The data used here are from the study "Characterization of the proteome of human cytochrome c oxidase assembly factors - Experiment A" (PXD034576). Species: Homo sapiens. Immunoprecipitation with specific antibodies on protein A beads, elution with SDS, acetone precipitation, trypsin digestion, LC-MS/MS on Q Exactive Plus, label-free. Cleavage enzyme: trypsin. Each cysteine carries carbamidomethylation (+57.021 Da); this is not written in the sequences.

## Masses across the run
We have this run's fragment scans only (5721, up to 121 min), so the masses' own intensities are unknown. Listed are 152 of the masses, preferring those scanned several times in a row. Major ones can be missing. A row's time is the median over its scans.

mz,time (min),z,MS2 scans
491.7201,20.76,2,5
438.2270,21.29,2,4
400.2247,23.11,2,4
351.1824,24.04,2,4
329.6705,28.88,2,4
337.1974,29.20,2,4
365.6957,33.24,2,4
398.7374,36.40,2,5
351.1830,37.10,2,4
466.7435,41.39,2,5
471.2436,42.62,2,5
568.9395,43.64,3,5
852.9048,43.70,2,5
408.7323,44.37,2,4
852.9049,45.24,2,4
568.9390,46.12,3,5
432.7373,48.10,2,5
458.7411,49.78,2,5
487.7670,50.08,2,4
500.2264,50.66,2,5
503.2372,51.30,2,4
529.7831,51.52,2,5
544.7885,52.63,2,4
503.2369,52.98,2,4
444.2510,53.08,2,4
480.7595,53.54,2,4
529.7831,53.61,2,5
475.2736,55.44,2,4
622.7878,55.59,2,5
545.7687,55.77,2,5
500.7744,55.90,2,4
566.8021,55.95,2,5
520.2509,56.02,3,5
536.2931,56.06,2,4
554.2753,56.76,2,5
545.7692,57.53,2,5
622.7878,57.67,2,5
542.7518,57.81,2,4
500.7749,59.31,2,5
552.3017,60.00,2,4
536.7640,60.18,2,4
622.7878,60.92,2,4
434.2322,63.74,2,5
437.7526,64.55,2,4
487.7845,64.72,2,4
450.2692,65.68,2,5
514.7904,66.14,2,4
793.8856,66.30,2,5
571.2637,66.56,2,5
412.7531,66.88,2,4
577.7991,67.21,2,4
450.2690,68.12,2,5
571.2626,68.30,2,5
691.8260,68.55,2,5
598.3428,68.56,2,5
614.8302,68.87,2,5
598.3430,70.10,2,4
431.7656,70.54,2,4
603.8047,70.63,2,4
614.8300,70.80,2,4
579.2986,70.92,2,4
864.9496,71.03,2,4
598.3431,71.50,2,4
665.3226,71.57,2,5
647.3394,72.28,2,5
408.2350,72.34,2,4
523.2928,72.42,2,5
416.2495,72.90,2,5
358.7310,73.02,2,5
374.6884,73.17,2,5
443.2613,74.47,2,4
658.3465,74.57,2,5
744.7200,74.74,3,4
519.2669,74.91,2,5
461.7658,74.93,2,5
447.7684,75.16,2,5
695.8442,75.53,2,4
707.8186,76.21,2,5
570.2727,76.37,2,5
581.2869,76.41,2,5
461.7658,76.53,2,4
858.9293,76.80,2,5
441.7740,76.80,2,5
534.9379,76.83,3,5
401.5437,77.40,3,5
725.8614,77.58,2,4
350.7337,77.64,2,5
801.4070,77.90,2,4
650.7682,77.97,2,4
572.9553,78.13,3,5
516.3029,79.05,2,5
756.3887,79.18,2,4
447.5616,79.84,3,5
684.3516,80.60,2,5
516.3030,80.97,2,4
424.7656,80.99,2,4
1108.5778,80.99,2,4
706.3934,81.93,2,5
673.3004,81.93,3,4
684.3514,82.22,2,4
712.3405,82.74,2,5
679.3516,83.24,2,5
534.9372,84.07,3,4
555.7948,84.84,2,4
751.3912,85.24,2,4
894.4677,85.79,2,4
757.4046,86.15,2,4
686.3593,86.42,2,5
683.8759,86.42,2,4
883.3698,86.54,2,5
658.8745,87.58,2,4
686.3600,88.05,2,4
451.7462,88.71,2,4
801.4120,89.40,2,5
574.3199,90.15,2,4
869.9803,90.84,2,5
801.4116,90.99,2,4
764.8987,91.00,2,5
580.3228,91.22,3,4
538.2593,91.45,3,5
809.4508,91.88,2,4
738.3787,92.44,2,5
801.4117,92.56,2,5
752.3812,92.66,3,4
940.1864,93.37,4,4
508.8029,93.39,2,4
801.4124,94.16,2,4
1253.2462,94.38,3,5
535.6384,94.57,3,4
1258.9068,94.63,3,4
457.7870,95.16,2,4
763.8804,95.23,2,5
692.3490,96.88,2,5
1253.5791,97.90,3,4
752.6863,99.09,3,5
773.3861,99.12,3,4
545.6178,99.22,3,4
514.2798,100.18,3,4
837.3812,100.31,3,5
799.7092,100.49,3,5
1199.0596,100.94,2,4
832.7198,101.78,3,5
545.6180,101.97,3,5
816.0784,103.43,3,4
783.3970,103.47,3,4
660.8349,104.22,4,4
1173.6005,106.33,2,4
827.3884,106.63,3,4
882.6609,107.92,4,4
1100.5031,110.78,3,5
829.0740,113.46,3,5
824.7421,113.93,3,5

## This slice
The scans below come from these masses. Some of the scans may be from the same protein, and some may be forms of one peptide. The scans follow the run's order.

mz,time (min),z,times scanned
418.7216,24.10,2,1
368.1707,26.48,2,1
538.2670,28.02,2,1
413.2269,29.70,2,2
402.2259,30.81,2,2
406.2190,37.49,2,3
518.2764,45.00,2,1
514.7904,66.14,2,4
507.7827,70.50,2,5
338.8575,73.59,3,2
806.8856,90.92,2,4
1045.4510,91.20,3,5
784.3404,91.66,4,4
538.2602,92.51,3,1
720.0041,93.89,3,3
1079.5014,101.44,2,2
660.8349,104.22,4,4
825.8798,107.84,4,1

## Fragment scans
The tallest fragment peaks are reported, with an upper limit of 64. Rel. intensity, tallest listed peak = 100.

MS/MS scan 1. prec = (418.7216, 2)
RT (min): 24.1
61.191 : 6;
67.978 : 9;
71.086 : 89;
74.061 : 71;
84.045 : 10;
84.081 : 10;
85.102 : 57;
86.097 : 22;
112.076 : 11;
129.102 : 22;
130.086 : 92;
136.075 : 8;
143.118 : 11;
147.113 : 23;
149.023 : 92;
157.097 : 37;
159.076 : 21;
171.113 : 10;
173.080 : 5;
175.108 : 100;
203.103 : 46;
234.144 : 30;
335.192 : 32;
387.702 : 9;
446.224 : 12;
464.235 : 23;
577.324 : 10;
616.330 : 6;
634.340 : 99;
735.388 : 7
Peak annotations:
147.113,y1 +K
234.144,y2 +S
335.192,y3 +T
464.235,y4 +E
577.324,y5 +I
634.340,y6 +G
735.388,y7 +T
203.103,b2 +TT
129.102,y1-H2O
130.086,y1-NH3
446.224,y4-H2O
616.330,y6-H2O
74.061,a1
175.108,a2
143.118,internal-GI-CO
159.076,internal-TG
171.113,internal-GI
84.045,imm. E-H2O
84.081,imm. K-NH3
86.097,imm. L/I
Putative peptide: TTGIETSK - 99%

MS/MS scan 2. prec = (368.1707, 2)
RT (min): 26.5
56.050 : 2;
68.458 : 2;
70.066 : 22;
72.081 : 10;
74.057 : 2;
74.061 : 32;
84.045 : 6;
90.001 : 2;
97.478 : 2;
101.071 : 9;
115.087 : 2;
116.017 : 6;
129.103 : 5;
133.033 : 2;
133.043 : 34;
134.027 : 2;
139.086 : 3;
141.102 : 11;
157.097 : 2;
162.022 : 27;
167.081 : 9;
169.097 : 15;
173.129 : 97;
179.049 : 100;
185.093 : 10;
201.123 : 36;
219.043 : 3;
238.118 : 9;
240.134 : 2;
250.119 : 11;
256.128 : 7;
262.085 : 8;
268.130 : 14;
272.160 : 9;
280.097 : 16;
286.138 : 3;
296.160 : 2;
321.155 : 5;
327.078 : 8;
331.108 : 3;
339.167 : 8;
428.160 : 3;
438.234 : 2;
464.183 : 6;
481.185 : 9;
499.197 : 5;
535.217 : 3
Peak annotations:
179.049,y1 +C
280.097,y2 +T
464.183,y4 +PS
535.217,y5 +A
201.123,b2 +TV
272.160,b3 +A
262.085,y2-H2O
438.234,b5-H2O
74.061,a1
173.129,a2
141.102,internal-AP-CO
157.097,internal-PS-CO
167.081,internal-PS-H2O
169.097,internal-AP
185.093,internal-PS
238.118,internal-APS-H2O
256.128,internal-APS
268.130,internal-PST-H2O
286.138,internal-PST
70.066,imm. P
72.081,imm. V
133.043,imm. C(cam)
Putative peptide: TVAPSTC - 85%; alternatively anything else - 15%

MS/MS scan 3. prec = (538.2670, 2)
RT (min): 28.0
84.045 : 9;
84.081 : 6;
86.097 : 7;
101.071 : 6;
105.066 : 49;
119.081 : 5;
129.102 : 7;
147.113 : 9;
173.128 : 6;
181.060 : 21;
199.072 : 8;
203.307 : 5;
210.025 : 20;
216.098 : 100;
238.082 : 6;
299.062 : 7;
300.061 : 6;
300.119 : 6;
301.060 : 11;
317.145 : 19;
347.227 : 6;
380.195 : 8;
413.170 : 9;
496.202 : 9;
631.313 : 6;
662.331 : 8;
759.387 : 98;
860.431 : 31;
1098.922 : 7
Peak annotations:
147.113,y1 +K
347.227,y3 +TV
662.331,y6 +AED
759.387,y7 +P
380.195,y7^2
860.431,y8 +T
216.098,b2 +SQ
317.145,b3 +T
129.102,y1-H2O
199.072,b2-NH3
300.119,b3-NH3
84.045,imm. E-H2O
84.081,imm. K-NH3
101.071,imm. Q
Putative peptide: SQTPAEDTVK - 99%

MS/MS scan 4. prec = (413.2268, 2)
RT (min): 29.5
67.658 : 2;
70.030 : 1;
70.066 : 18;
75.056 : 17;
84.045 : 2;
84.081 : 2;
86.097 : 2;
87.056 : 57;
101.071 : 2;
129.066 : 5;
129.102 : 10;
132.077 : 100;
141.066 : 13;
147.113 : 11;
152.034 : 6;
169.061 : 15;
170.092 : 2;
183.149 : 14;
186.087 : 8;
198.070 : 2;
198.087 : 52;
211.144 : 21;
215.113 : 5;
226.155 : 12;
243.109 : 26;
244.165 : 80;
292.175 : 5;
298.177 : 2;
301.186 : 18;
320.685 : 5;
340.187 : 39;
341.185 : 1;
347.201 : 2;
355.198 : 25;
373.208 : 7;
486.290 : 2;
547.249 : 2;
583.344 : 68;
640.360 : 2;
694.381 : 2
Peak annotations:
147.113,y1 +K
244.165,y2 +P
373.208,y3 +E
486.290,y4 +L
583.344,y5 +P
292.175,y5^2
243.109,b2 +QN
129.102,y1-H2O
226.155,y2-H2O
355.198,y3-H2O
101.071,a1
215.113,a2
183.149,internal-PL-CO
211.144,internal-PL
340.187,internal-PLE
70.066,imm. P
84.045,imm. E-H2O
84.081,imm. K-NH3
86.097,imm. L/I
87.056,imm. N
Putative peptide: QNPLEPK - 99%

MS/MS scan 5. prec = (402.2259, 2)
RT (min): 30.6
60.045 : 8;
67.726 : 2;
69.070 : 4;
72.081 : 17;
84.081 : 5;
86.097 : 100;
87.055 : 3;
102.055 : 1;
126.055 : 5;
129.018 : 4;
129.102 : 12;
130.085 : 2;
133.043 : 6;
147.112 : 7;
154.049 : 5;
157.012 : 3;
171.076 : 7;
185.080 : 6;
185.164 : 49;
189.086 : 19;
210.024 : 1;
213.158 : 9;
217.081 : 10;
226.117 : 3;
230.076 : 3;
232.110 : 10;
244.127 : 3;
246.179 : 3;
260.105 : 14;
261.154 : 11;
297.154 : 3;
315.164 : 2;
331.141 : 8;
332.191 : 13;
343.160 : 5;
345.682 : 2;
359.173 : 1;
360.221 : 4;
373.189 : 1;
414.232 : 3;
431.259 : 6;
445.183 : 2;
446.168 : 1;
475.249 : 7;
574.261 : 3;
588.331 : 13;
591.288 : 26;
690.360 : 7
Peak annotations:
147.112,y1 +K
261.154,y2 +N
332.191,y3 +A
431.259,y4 +V
591.288,y5 +C
690.360,y6 +V
345.682,y6^2
213.158,b2 +IV
373.189,b3 +C
129.102,y1-H2O
130.085,y1-NH3
244.127,y2-NH3
315.164,y3-NH3
414.232,y4-NH3
574.261,y5-NH3
185.164,a2
232.110,internal-VC-CO
260.105,internal-VC
331.141,internal-CVA
359.173,internal-VCV
445.183,internal-CVAN
72.081,imm. V
84.081,imm. K-NH3
86.097,imm. L/I
87.055,imm. N
133.043,imm. C(cam)
Putative peptide: IVCVANK - 99%

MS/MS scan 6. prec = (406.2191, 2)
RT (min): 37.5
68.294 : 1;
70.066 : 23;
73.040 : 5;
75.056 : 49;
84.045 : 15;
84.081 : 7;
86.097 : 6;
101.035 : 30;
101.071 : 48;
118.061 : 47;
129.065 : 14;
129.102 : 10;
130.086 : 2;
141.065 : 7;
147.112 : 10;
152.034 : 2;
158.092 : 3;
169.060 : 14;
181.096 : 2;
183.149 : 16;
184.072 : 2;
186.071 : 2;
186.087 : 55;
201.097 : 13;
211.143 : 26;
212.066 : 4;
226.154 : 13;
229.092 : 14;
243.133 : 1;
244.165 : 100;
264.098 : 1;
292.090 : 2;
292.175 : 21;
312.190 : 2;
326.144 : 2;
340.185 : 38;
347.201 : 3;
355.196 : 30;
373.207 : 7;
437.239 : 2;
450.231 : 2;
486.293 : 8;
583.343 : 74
Peak annotations:
147.112,y1 +K
244.165,y2 +P
373.207,y3 +E
486.293,y4 +L
583.343,y5 +P
292.175,y5^2
229.092,b2 +NN
326.144,b3 +P
129.102,y1-H2O
130.086,y1-NH3
226.154,y2-H2O
355.196,y3-H2O
212.066,b2-NH3
201.097,a2
183.149,internal-PL-CO
211.143,internal-PL
243.133,internal-LE
340.185,internal-PLE
437.239,internal-PLEP
70.066,imm. P
84.045,imm. E-H2O
84.081,imm. K-NH3
86.097,imm. L/I
Putative peptide: NNPLEPK - 99%

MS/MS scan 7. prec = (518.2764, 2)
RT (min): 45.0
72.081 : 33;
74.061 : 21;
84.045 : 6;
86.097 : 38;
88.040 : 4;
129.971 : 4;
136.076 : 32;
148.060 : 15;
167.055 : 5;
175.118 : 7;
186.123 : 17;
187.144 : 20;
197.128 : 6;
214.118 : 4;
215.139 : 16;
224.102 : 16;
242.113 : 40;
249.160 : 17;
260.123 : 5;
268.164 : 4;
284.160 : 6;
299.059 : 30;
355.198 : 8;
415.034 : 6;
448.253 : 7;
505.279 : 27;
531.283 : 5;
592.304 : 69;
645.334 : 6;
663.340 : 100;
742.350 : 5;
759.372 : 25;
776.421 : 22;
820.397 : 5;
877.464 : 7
Peak annotations:
175.118,y1 +R
448.253,y4 +VSS
505.279,y5 +G
592.304,y6 +S
663.340,y7 +A
776.421,y8 +L
877.464,y9 +T
260.123,b3 +AST
531.283,b6 +LAS
645.334,y7-H2O
242.113,b3-H2O
355.198,b4-H2O
187.144,internal-TL-CO
197.128,internal-TL-H2O
215.139,internal-TL
72.081,imm. V
74.061,imm. T
86.097,imm. L/I
Putative peptide: ASTLASGVSSR - 99%

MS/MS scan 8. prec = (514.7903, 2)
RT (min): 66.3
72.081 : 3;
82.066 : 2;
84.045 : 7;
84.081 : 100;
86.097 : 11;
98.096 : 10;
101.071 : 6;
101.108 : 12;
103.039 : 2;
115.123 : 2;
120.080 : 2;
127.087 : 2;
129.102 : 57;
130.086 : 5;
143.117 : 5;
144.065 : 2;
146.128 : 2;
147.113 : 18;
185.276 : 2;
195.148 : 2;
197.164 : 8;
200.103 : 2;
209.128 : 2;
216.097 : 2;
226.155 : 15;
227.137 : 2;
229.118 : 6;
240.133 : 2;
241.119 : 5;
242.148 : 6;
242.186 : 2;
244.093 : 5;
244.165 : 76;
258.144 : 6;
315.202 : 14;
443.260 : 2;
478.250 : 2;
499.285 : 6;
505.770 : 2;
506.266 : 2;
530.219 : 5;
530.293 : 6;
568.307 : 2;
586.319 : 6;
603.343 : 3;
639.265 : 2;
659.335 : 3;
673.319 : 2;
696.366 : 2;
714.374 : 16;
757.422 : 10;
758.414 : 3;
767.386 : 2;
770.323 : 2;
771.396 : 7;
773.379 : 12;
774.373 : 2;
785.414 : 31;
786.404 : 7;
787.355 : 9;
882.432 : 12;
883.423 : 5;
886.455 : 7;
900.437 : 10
Peak annotations:
147.113,y1 +K
244.165,y2 +P
315.202,y3 +A
443.260,y4 +Q
530.293,y5 +S
659.335,y6 +E
773.379,y7 +N
886.455,y8 +L
499.285,b4
586.319,b5 +S
714.374,b6 +Q
785.414,b7 +A
129.102,y1-H2O
130.086,y1-NH3
226.155,y2-H2O
227.137,y2-NH3
568.307,b5-H2O
696.366,b6-H2O
115.123,a1
757.422,a7
84.045,imm. E-H2O
84.081,imm. K-NH3
86.097,imm. L/I
101.071,imm. Q
101.108,imm. K
Putative peptide: K[Methyl]LNESQAPK - 90%

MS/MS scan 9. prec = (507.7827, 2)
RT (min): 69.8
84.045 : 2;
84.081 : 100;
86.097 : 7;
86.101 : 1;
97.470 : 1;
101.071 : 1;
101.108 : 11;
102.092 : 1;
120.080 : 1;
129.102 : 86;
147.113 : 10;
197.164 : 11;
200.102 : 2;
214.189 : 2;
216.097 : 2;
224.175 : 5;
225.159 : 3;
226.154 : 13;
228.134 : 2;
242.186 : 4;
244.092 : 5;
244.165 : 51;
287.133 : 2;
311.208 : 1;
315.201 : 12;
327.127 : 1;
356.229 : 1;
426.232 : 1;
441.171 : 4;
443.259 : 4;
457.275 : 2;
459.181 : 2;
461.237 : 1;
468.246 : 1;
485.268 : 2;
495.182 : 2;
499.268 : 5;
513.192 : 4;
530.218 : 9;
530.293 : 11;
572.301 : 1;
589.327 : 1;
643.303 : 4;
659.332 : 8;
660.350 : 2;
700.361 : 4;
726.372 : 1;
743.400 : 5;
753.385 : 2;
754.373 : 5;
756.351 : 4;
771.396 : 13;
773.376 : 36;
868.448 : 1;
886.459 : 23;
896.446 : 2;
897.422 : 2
Compared with scan 8, this peptide measures about 14.02 Da lighter. Shared peaks include that scan's y1, y2, y3, y4, y5, y6, y7 and y8. Shifted by that mass: scan 8's b4 to 485.268, b5 to 572.301, b6 to 700.361, b7 to 771.396.
Peak annotations:
147.113,y1 +K
244.165,y2 +P
315.201,y3 +A
443.259,y4 +Q
530.293,y5 +S
659.332,y6 +E
773.376,y7 +N
886.459,y8 +L
242.186,b2 +KL
356.229,b3 +N
485.268,b4 +E
572.301,b5 +S
700.361,b6 +Q
771.396,b7 +A
868.448,b8 +P
129.102,y1-H2O
226.154,y2-H2O
426.232,y4-NH3
756.351,y7-NH3
224.175,b2-H2O
225.159,b2-NH3
468.246,b4-NH3
753.385,b7-H2O
754.373,b7-NH3
101.108,a1
214.189,a2
457.275,a4
743.400,a7
499.268,precursor-NH3^2
200.102,internal-QA
216.097,internal-SQ
228.134,internal-LN
244.092,internal-NE
287.133,internal-SQA
459.181,internal-NESQ
84.045,imm. E-H2O
84.081,imm. K-NH3
86.097,imm. L/I
101.071,imm. Q
Putative peptide: KLNESQAPK - 99%

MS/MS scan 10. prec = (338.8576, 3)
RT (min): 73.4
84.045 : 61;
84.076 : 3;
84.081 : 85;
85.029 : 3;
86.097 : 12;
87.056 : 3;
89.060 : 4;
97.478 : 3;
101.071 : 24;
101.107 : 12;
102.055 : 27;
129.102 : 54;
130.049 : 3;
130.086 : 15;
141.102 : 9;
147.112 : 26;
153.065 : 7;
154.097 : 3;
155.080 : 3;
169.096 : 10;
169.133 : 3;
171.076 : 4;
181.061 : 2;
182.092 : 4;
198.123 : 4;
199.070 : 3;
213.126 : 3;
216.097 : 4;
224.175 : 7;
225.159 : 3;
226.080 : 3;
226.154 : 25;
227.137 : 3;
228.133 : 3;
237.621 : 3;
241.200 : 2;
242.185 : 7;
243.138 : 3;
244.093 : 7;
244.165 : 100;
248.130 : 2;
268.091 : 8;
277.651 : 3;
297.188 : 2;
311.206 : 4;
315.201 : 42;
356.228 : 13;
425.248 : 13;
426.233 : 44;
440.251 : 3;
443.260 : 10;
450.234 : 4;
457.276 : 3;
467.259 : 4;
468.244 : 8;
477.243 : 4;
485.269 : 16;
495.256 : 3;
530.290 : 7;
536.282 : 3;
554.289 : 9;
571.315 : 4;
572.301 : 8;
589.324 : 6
The same neutral mass as scan 9, in a different charge state, but 4 min later. The peaks in common include scan 9's b3, b4, b5, y1, y2, y3, y4 and y5.
Peak annotations:
147.112,y1 +K
244.165,y2 +P
315.201,y3 +A
443.260,y4 +Q
530.290,y5 +S
242.185,b2 +KL
356.228,b3 +N
485.269,b4 +E
243.138,b4^2
572.301,b5 +S
129.102,y1-H2O
130.086,y1-NH3
226.154,y2-H2O
227.137,y2-NH3
297.188,y3-H2O
425.248,y4-H2O
426.233,y4-NH3
224.175,b2-H2O
225.159,b2-NH3
467.259,b4-H2O
468.244,b4-NH3
554.289,b5-H2O
277.651,b5-H2O^2
101.107,a1
457.276,a4
141.102,internal-AP-CO
169.096,internal-AP
216.097,internal-SQ
226.080,internal-NE-H2O
228.133,internal-LN
244.093,internal-NE
84.045,imm. E-H2O
84.081,imm. K-NH3
86.097,imm. L/I
87.056,imm. N
101.071,imm. Q
102.055,imm. E
Putative peptide: KLNESQAPK - 99%

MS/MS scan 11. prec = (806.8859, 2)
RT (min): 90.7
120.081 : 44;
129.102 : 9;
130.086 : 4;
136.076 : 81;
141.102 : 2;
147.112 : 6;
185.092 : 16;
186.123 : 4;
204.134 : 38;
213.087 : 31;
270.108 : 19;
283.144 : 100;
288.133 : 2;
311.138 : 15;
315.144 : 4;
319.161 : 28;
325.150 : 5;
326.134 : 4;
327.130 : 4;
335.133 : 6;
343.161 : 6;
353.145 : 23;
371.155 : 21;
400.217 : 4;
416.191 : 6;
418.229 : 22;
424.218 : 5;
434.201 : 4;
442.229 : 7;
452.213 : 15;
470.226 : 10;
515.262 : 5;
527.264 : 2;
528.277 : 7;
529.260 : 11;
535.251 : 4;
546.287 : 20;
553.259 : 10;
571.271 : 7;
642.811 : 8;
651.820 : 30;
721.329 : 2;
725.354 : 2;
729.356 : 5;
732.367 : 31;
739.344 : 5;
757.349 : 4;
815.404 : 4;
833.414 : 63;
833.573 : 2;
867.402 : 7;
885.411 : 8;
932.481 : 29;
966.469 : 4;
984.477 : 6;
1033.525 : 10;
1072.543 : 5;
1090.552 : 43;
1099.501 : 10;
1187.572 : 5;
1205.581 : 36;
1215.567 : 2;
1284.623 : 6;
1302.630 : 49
Peak annotations:
147.112,y1 +K
204.134,y2 +G
319.161,y3 +D
418.229,y4 +V
546.287,y5 +Q
732.367,y6 +W
833.414,y7 +T
932.481,y8 +V
1033.525,y9 +T
1090.552,y10 +G
1205.581,y11 +D
1302.630,y12 +P
651.820,y12^2
725.354,y13^2 +F
311.138,b2 +YF
129.102,y1-H2O
130.086,y1-NH3
186.123,y2-H2O
400.217,y4-H2O
528.277,y5-H2O
529.260,y5-NH3
815.404,y7-H2O
1072.543,y10-H2O
1187.572,y11-H2O
1284.623,y12-H2O
642.811,y12-H2O^2
283.144,a2
185.092,internal-PD-CO
213.087,internal-PD
270.108,internal-PDG
288.133,internal-TW
315.144,internal-WQ
343.161,internal-QVD
371.155,internal-PDGT
416.191,internal-TWQ
470.226,internal-PDGTV
515.262,internal-VTWQ
571.271,internal-PDGTVT
120.081,imm. F
136.076,imm. Y
Putative peptide: YFPDGTVTWQVDGK - 99%

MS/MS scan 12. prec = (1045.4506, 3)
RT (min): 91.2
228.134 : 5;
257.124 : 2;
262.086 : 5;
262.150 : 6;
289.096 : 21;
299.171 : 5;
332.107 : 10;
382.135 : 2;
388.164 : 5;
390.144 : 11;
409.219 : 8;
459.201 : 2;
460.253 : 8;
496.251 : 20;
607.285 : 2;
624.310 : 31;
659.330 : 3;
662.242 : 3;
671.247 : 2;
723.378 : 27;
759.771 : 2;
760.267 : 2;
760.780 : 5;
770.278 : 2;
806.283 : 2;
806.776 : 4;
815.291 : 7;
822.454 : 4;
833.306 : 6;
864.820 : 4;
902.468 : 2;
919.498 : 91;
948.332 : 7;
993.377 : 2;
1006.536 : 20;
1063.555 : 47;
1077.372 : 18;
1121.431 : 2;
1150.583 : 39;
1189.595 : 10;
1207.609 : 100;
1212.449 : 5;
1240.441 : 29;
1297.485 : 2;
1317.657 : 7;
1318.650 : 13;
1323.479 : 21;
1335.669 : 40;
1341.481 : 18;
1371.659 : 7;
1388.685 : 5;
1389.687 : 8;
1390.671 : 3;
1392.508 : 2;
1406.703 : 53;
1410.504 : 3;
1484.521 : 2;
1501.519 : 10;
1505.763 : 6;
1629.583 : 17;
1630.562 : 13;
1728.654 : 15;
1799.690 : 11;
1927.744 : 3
Peak annotations:
262.150,y2 +SR
409.219,y3 +F
496.251,y4 +S
624.310,y5 +Q
723.378,y6 +V
822.454,y7 +V
919.498,y8 +P
460.253,y8^2
1006.536,y9 +S
1063.555,y10 +G
1150.583,y11 +S
1207.609,y12 +G
1335.669,y13 +Q
1406.703,y14 +A
1505.763,y15 +V
332.107,b3 +SDE
833.306,b7
948.332,b8 +D
1077.372,b9 +E
1240.441,b10 +Y
1341.481,b11 +T
671.247,b11^2
1501.519,b12 +C
1629.583,b13 +Q
815.291,b13^2
1728.654,b14 +V
864.820,b14^2
1799.690,b15 +A
1927.744,b16 +Q
607.285,y5-NH3
902.468,y8-NH3
1189.595,y12-H2O
1317.657,y13-H2O
1318.650,y13-NH3
659.330,y13-H2O^2
1388.685,y14-H2O
1389.687,y14-NH3
1323.479,b11-H2O
662.242,b11-H2O^2
806.283,b13-H2O^2
806.776,b13-NH3^2
1212.449,a10
228.134,internal-QV
257.124,internal-AQG
262.086,internal-TC
289.096,internal-CQ
299.171,internal-QVA
382.135,internal-HDE
388.164,internal-CQV
390.144,internal-TCQ
459.201,internal-CQVA
Putative peptide: SDEYNSHDEYTCQVAQGSGSPVVQSFSR - 99%

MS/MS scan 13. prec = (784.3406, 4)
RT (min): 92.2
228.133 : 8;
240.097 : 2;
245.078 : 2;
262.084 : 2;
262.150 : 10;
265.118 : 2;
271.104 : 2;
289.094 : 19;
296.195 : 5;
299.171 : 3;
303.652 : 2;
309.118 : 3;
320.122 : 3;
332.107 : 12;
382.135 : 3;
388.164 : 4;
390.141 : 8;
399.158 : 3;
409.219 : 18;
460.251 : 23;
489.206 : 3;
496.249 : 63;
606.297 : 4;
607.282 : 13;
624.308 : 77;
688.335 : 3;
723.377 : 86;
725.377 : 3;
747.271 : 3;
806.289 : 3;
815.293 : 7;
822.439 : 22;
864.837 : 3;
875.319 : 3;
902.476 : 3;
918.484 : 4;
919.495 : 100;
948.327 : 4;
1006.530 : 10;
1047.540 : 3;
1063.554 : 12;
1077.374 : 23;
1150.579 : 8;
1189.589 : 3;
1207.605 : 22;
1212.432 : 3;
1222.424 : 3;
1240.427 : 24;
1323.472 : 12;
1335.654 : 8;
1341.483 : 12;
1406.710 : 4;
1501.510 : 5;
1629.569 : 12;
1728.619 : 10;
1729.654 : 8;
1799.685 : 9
Same neutral mass as scan 12, in a different charge state. The peaks in common include that scan's y8, y8^2, y9, y10, y11, y12, y13 and y14.
Peak annotations:
262.150,y2 +SR
409.219,y3 +F
496.249,y4 +S
624.308,y5 +Q
723.377,y6 +V
822.439,y7 +V
919.495,y8 +P
460.251,y8^2
1006.530,y9 +S
1063.554,y10 +G
1150.579,y11 +S
1207.605,y12 +G
1335.654,y13 +Q
1406.710,y14 +A
332.107,b3 +SDE
948.327,b8
1077.374,b9 +E
1240.427,b10 +Y
1341.483,b11 +T
1501.510,b12 +C
1629.569,b13 +Q
815.293,b13^2
1728.619,b14 +V
1799.685,b15 +A
606.297,y5-H2O
607.282,y5-NH3
303.652,y5-H2O^2
902.476,y8-NH3
1189.589,y12-H2O
1222.424,b10-H2O
1323.472,b11-H2O
806.289,b13-H2O^2
1212.432,a10
228.133,internal-QV
245.078,internal-DE
262.084,internal-TC
265.118,internal-YT
289.094,internal-CQ
296.195,internal-PVV
299.171,internal-QVA
382.135,internal-HDE
388.164,internal-CQV
390.141,internal-TCQ
Putative peptide: SDEYNSHDEYTCQVAQGSGSPVVQSFSR - 99%

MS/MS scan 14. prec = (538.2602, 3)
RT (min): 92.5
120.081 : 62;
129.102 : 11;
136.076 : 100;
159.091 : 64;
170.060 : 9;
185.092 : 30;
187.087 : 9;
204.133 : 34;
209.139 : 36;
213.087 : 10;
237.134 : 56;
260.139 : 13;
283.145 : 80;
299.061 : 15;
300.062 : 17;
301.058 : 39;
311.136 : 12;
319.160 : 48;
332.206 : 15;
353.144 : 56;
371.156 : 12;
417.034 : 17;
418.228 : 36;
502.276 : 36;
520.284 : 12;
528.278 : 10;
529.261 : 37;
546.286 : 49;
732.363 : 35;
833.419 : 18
Same neutral mass as scan 11, at another charge, but 2 min later. Recurring here: that scan's b2, y2, y3, y4, y5, y6 and y7.
Peak annotations:
204.133,y2 +GK
319.160,y3 +D
418.228,y4 +V
546.286,y5 +Q
732.363,y6 +W
833.419,y7 +T
311.136,b2 +YF
129.102,y1-H2O
528.278,y5-H2O
529.261,y5-NH3
283.145,a2
185.092,internal-PD-CO
213.087,internal-PD
371.156,internal-PDGT
120.081,imm. F
136.076,imm. Y
159.091,imm. W
Putative peptide: YFPDGTVTWQVDGK - 99%

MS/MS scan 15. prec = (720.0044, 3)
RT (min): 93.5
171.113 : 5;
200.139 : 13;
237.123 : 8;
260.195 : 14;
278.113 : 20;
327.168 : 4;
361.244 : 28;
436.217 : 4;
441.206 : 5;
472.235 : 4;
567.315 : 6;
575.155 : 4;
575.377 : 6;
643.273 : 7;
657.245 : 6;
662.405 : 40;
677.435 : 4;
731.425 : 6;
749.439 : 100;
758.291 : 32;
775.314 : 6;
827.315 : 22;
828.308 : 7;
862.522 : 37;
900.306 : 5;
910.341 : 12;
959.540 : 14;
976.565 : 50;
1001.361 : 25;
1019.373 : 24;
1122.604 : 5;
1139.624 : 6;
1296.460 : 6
Peak annotations:
260.195,y2 +LK
361.244,y3 +T
575.377,y5 +TL
662.405,y6 +S
749.439,y7 +S
862.522,y8 +L
976.565,y9 +N
1139.624,y10 +Y
327.168,b3 +TPQ
441.206,b4 +N
643.273,b6 +SD
758.291,b7 +D
1019.373,b9 +CT
1296.460,b11 +YN
731.425,y7-H2O
959.540,y9-NH3
1122.604,y10-NH3
900.306,b8-H2O
1001.361,b9-H2O
171.113,a2
278.113,internal-YN
657.245,internal-PQNSDD
Putative peptide: TPQNSDDCTYNLSSTLTLK - 99%

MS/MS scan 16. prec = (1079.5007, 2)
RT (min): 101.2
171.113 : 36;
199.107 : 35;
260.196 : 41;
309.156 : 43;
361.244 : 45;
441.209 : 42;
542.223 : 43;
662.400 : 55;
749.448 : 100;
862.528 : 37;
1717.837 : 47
Same neutral mass as scan 15, at another charge, but 8 min later. Shared peaks include that scan's b4, y2, y3, y6, y7 and y8.
Peak annotations:
260.196,y2 +LK
361.244,y3 +T
662.400,y6 +STL
749.448,y7 +S
862.528,y8 +L
199.107,b2 +TP
441.209,b4 +QN
309.156,b3-H2O
171.113,a2
542.223,internal-PQNSD
Putative peptide: TPQNSDDCTYNLSSTLTLK - 90%

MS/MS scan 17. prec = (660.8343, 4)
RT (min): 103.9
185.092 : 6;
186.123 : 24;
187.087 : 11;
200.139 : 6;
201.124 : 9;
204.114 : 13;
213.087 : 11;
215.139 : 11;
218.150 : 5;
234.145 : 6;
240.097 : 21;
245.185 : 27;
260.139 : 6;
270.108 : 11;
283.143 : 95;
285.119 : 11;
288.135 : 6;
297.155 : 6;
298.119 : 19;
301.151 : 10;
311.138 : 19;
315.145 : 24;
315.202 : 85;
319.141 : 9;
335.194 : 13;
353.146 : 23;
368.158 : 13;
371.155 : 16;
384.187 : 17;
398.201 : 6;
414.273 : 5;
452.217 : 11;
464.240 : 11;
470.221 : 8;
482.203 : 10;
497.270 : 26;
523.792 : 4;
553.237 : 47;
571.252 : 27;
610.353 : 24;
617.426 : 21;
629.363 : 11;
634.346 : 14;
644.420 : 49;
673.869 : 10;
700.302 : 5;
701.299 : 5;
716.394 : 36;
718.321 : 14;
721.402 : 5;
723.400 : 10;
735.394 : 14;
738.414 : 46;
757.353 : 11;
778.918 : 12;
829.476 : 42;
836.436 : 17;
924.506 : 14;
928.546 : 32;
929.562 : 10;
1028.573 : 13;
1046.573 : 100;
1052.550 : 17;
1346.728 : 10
Against scan 1, this peptide measures about 1803.88 Da heavier. Recurring here: scan 1's y2, y3, y4, y6 and y7.
Peak annotations:
234.145,y2 +SK
335.194,y3 +T
464.240,y4 +E
634.346,y6 +GI
735.394,y7 +T
836.436,y8 +T
1046.573,y10 +PL
523.792,y10^2
1346.728,y13 +DGK
673.869,y13^2
723.400,y14^2 +V
311.138,b2 +YF
1028.573,y10-H2O
778.918,y15-NH3^2
283.143,a2
270.108,internal-PDG
301.151,internal-DGK
Putative peptide: YFPDGTVTWQVDGKPLTTGIETSK - 90%
Further peaks fit a co-eluting peptide: SPAQILQWQVLSNTVPAK (3+, m/z 660.70): b2 185.092, y2 218.150, y3 315.202, b4 384.187, y4 414.273, y6 629.363, y7 716.394, b7 738.414, b8 924.506, y9 928.546

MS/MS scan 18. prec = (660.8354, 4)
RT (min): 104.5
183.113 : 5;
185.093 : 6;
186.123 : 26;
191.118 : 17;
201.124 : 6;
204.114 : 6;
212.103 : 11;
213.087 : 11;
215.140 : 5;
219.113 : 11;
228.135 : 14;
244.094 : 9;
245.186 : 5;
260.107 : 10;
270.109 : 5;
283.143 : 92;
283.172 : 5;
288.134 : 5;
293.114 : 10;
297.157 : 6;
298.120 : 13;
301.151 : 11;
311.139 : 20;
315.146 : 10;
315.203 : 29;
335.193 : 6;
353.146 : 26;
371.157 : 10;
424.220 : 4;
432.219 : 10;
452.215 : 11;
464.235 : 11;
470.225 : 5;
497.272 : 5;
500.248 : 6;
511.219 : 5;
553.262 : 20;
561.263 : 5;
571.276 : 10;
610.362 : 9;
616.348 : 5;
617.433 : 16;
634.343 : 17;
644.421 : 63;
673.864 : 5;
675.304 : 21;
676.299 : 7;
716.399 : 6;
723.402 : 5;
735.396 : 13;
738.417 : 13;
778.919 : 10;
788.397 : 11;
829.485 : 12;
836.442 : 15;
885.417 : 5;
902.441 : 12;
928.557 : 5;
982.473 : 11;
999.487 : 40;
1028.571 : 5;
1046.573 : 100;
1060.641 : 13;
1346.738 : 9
Same precursor as scan 17. Recurring here: that scan's y4, y6, y7, y8, y10, y13, y13^2 and y14^2.
Peak annotations:
335.193,y3 +TSK
464.235,y4 +E
634.343,y6 +GI
735.396,y7 +T
836.442,y8 +T
1046.573,y10 +PL
616.348,y12^2 +GK
1346.738,y13 +D
673.864,y13^2
723.402,y14^2 +V
311.139,b2 +YF
1028.571,y10-H2O
778.919,y15-NH3^2
283.143,a2
270.109,internal-PDG
301.151,internal-DGK
371.157,internal-PDGT
470.225,internal-PDGTV
571.276,internal-PDGTVT
Putative peptide: YFPDGTVTWQVDGKPLTTGIETSK - 90%
Further peaks fit a co-eluting peptide: SPAQILQWQVLSNTVPAK (3+, m/z 660.70): b2 185.093, y3 315.203, b5 497.272, b6 610.362, y7 716.399, b7 738.417, y8 829.485

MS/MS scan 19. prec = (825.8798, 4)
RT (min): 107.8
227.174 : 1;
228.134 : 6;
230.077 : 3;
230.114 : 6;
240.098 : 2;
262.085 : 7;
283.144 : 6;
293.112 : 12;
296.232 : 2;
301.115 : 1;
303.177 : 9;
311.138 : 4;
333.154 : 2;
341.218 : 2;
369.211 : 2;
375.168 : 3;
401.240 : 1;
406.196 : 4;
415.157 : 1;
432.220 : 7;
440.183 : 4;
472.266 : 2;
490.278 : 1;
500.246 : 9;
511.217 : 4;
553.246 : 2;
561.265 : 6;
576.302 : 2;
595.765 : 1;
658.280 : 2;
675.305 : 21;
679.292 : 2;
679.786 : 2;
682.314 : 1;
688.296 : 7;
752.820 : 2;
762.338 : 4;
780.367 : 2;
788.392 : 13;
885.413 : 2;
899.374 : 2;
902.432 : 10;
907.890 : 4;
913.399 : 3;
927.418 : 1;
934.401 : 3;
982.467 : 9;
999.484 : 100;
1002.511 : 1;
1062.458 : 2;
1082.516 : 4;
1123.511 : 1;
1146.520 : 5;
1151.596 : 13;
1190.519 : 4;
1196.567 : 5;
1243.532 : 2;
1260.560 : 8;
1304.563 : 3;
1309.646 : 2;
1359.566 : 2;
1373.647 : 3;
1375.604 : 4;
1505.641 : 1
Peak annotations:
303.177,y2 +QR
432.220,y3 +E
561.265,y4 +E
675.305,y5 +N
788.392,y6 +L
902.432,y7 +N
999.484,y8 +P
500.246,y8^2
1146.520,y9 +M[Oxidation]
1260.560,y10 +N
1373.647,y11 +L
301.115,b3 +ADN
415.157,b4 +N
934.401,b8
1062.458,b9 +Q
1190.519,b10 +Q
595.765,b10^2
1304.563,b11 +N
1375.604,b12 +A
688.296,b12^2
907.890,b15^2 +FYE
658.280,y5-NH3
885.413,y7-NH3
982.467,y8-NH3
1082.516,y9-CH4SO
1196.567,y10-CH4SO
1243.532,y10-NH3
1309.646,y11-CH4SO
679.292,b12-H2O^2
679.786,b12-NH3^2
1505.641,b13-NH3
752.820,b13-H2O^2
899.374,b15-NH3^2
227.174,internal-IL
228.134,internal-LN
230.077,internal-DN
262.085,internal-NM[Oxidation]
283.144,internal-FY-CO
293.112,internal-YE
311.138,internal-FY
333.154,internal-NAF
341.218,internal-ILN
375.168,internal-LNM[Oxidation]
406.196,internal-YEI
440.183,internal-FYE
511.217,internal-AFYE
Putative peptide: ADNNFN[Deamidated]KEQQNAFYEILNM[Oxidation]PNLNEEQR - 80%; alternatively ADNN[Deamidated]FNKEQQNAFYEILNM[Oxidation]PNLNEEQR - 5%; alternatively anything else - 15%

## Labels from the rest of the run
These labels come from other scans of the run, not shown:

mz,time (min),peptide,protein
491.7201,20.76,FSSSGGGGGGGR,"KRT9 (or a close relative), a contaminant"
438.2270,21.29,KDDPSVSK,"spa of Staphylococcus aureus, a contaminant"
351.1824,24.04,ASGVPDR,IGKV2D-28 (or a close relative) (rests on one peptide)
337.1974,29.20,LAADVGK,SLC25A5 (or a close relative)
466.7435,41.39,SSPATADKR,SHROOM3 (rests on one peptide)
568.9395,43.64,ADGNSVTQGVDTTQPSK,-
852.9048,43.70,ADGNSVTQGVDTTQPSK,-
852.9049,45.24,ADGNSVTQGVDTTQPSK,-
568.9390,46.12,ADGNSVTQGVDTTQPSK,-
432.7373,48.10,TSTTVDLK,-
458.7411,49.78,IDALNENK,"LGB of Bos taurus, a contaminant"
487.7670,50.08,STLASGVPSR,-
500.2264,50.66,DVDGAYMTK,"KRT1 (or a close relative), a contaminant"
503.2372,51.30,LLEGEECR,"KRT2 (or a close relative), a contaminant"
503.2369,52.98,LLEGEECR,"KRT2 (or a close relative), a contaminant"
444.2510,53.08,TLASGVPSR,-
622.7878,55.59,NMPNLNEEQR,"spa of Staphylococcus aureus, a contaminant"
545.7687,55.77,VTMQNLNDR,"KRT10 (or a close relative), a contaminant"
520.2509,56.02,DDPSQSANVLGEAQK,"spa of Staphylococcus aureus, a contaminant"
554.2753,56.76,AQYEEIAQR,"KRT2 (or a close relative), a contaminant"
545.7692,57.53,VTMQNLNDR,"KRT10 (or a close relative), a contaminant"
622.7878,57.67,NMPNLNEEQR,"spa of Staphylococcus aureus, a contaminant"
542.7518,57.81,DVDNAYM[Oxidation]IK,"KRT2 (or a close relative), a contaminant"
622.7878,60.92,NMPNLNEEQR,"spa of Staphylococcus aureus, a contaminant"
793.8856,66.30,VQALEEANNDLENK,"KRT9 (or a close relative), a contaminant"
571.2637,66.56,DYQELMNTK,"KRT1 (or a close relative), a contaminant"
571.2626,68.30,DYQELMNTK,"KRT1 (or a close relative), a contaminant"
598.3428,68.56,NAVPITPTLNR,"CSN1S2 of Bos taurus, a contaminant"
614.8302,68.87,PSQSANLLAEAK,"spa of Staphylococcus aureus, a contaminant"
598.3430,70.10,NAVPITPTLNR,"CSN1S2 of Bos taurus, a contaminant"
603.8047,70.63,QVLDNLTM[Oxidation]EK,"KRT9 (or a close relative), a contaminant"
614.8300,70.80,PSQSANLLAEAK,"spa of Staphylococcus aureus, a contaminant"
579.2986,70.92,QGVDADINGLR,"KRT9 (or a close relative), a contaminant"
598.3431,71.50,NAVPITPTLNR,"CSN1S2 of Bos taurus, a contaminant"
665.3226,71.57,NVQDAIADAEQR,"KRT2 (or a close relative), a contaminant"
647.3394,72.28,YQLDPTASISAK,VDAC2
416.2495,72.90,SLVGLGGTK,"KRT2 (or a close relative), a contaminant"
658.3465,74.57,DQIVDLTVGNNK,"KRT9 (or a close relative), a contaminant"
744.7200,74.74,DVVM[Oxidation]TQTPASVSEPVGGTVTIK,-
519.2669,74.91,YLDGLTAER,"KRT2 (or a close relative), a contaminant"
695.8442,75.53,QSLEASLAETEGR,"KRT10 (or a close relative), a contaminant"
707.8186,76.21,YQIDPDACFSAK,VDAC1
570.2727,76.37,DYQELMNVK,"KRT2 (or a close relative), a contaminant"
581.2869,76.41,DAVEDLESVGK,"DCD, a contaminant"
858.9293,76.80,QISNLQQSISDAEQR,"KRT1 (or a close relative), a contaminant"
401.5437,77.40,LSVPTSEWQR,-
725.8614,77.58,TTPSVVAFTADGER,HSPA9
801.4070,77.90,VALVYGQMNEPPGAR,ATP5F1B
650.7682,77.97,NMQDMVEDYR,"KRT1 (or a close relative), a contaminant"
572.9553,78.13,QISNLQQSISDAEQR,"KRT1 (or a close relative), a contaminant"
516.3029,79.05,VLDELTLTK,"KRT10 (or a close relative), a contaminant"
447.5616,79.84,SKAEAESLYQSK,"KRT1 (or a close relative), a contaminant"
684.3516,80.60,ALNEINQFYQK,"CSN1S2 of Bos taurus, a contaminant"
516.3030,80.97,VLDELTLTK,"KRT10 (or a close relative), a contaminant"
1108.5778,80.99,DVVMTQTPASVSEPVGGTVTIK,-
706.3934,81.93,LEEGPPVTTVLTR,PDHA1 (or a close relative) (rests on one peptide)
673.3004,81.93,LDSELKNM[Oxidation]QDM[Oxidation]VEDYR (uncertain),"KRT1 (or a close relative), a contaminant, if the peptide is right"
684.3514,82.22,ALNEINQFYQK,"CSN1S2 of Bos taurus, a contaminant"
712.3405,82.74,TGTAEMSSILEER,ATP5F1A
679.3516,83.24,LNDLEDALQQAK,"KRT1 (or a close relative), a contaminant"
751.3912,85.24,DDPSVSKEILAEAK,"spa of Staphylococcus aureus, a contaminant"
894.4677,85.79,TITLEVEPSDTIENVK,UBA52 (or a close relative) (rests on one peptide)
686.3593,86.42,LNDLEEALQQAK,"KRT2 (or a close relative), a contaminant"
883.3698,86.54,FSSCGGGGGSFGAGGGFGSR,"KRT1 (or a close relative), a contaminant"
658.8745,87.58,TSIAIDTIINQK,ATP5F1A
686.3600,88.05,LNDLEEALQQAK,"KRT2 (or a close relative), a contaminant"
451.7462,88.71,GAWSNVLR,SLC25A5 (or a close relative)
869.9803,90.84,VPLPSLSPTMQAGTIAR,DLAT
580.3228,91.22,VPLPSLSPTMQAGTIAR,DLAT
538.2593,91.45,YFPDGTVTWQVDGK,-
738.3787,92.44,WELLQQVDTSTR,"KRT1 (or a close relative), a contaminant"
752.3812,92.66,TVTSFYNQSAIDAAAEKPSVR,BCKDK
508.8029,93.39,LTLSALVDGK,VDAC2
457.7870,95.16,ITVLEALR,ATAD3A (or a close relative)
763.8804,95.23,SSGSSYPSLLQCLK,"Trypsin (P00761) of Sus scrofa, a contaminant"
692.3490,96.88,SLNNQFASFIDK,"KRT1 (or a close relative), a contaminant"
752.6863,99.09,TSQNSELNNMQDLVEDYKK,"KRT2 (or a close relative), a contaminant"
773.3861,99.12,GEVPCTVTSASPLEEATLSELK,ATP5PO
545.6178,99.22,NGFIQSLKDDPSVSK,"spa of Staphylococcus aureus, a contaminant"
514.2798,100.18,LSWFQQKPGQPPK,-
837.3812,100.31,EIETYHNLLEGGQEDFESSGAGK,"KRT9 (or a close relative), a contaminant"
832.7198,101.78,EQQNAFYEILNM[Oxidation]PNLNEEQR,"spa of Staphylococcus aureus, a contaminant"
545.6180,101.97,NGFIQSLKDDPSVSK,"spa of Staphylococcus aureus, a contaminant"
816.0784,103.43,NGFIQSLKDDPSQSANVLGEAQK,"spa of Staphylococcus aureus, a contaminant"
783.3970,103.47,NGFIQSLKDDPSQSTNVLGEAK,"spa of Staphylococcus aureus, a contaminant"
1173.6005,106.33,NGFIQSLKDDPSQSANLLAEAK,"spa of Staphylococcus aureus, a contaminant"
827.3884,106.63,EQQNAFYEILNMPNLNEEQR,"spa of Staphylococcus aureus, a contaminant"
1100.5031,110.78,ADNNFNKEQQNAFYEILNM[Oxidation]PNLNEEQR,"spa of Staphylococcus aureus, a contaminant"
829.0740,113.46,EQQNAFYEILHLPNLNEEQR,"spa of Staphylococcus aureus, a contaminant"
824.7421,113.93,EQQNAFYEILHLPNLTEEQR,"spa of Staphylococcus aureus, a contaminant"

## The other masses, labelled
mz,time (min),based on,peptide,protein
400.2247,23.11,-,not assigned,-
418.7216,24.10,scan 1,TTGIETSK,-
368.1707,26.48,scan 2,TVAPSTC,-
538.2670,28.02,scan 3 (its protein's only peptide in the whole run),SQTPAEDTVK,"spg of Streptococcus sp., a contaminant (rests on one peptide)"
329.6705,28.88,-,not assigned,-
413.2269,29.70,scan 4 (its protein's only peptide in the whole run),QNPLEPK,LILRA5 (or a close relative) (rests on one peptide)
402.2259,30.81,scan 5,IVCVANK,-
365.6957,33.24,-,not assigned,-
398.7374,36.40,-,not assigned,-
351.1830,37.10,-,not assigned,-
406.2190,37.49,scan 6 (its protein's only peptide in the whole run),NNPLEPK,LILRA6 (or a close relative) (rests on one peptide)
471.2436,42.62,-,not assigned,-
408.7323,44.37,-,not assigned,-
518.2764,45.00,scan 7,ASTLASGVSSR,-
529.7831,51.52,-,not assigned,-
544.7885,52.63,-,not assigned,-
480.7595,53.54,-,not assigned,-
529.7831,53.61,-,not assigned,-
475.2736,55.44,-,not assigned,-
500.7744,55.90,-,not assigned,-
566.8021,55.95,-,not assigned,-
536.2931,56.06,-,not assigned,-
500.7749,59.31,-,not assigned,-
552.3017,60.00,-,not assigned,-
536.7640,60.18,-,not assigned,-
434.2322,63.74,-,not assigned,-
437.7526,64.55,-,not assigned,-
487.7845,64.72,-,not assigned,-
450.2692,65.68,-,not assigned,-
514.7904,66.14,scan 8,K[Methyl]LNESQAPK,"spa of Staphylococcus aureus, a contaminant"
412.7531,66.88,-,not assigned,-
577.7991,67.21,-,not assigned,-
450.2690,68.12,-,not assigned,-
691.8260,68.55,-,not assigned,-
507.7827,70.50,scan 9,KLNESQAPK,"spa of Staphylococcus aureus, a contaminant"
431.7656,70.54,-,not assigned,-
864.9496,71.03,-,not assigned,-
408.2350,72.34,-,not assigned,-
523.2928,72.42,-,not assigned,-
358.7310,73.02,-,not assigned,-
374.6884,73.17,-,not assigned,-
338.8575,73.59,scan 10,KLNESQAPK,"spa of Staphylococcus aureus, a contaminant"
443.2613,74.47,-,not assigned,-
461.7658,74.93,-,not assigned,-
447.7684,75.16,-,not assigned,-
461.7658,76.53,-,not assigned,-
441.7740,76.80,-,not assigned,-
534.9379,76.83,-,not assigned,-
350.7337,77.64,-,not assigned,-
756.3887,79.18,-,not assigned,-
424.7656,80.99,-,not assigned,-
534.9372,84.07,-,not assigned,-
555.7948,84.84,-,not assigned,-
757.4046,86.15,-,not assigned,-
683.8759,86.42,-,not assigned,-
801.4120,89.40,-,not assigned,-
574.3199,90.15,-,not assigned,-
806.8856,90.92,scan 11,YFPDGTVTWQVDGK,-
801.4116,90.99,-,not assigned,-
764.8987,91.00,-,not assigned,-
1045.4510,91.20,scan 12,SDEYNSHDEYTCQVAQGSGSPVVQSFSR,-
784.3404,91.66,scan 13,SDEYNSHDEYTCQVAQGSGSPVVQSFSR,-
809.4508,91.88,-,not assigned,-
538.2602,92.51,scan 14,YFPDGTVTWQVDGK,-
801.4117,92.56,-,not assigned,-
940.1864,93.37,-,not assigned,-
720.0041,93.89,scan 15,TPQNSDDCTYNLSSTLTLK,-
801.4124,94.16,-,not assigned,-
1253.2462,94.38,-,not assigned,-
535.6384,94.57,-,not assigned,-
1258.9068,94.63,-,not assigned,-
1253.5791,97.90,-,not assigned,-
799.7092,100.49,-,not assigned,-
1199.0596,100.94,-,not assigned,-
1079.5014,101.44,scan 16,TPQNSDDCTYNLSSTLTLK,-
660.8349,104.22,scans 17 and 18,YFPDGTVTWQVDGKPLTTGIETSK,-
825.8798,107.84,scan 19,ADNNFN[Deamidated]KEQQNAFYEILNM[Oxidation]PNLNEEQR (site uncertain),"spa of Staphylococcus aureus, a contaminant"
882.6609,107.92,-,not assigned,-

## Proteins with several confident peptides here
- Scans 8, 9, 10 and 19: 2 peptides of Immunoglobulin G-binding protein A (spa, P38507, Staphylococcus aureus), a common contaminant. These scans cover residues 145-180 of its 508 residues.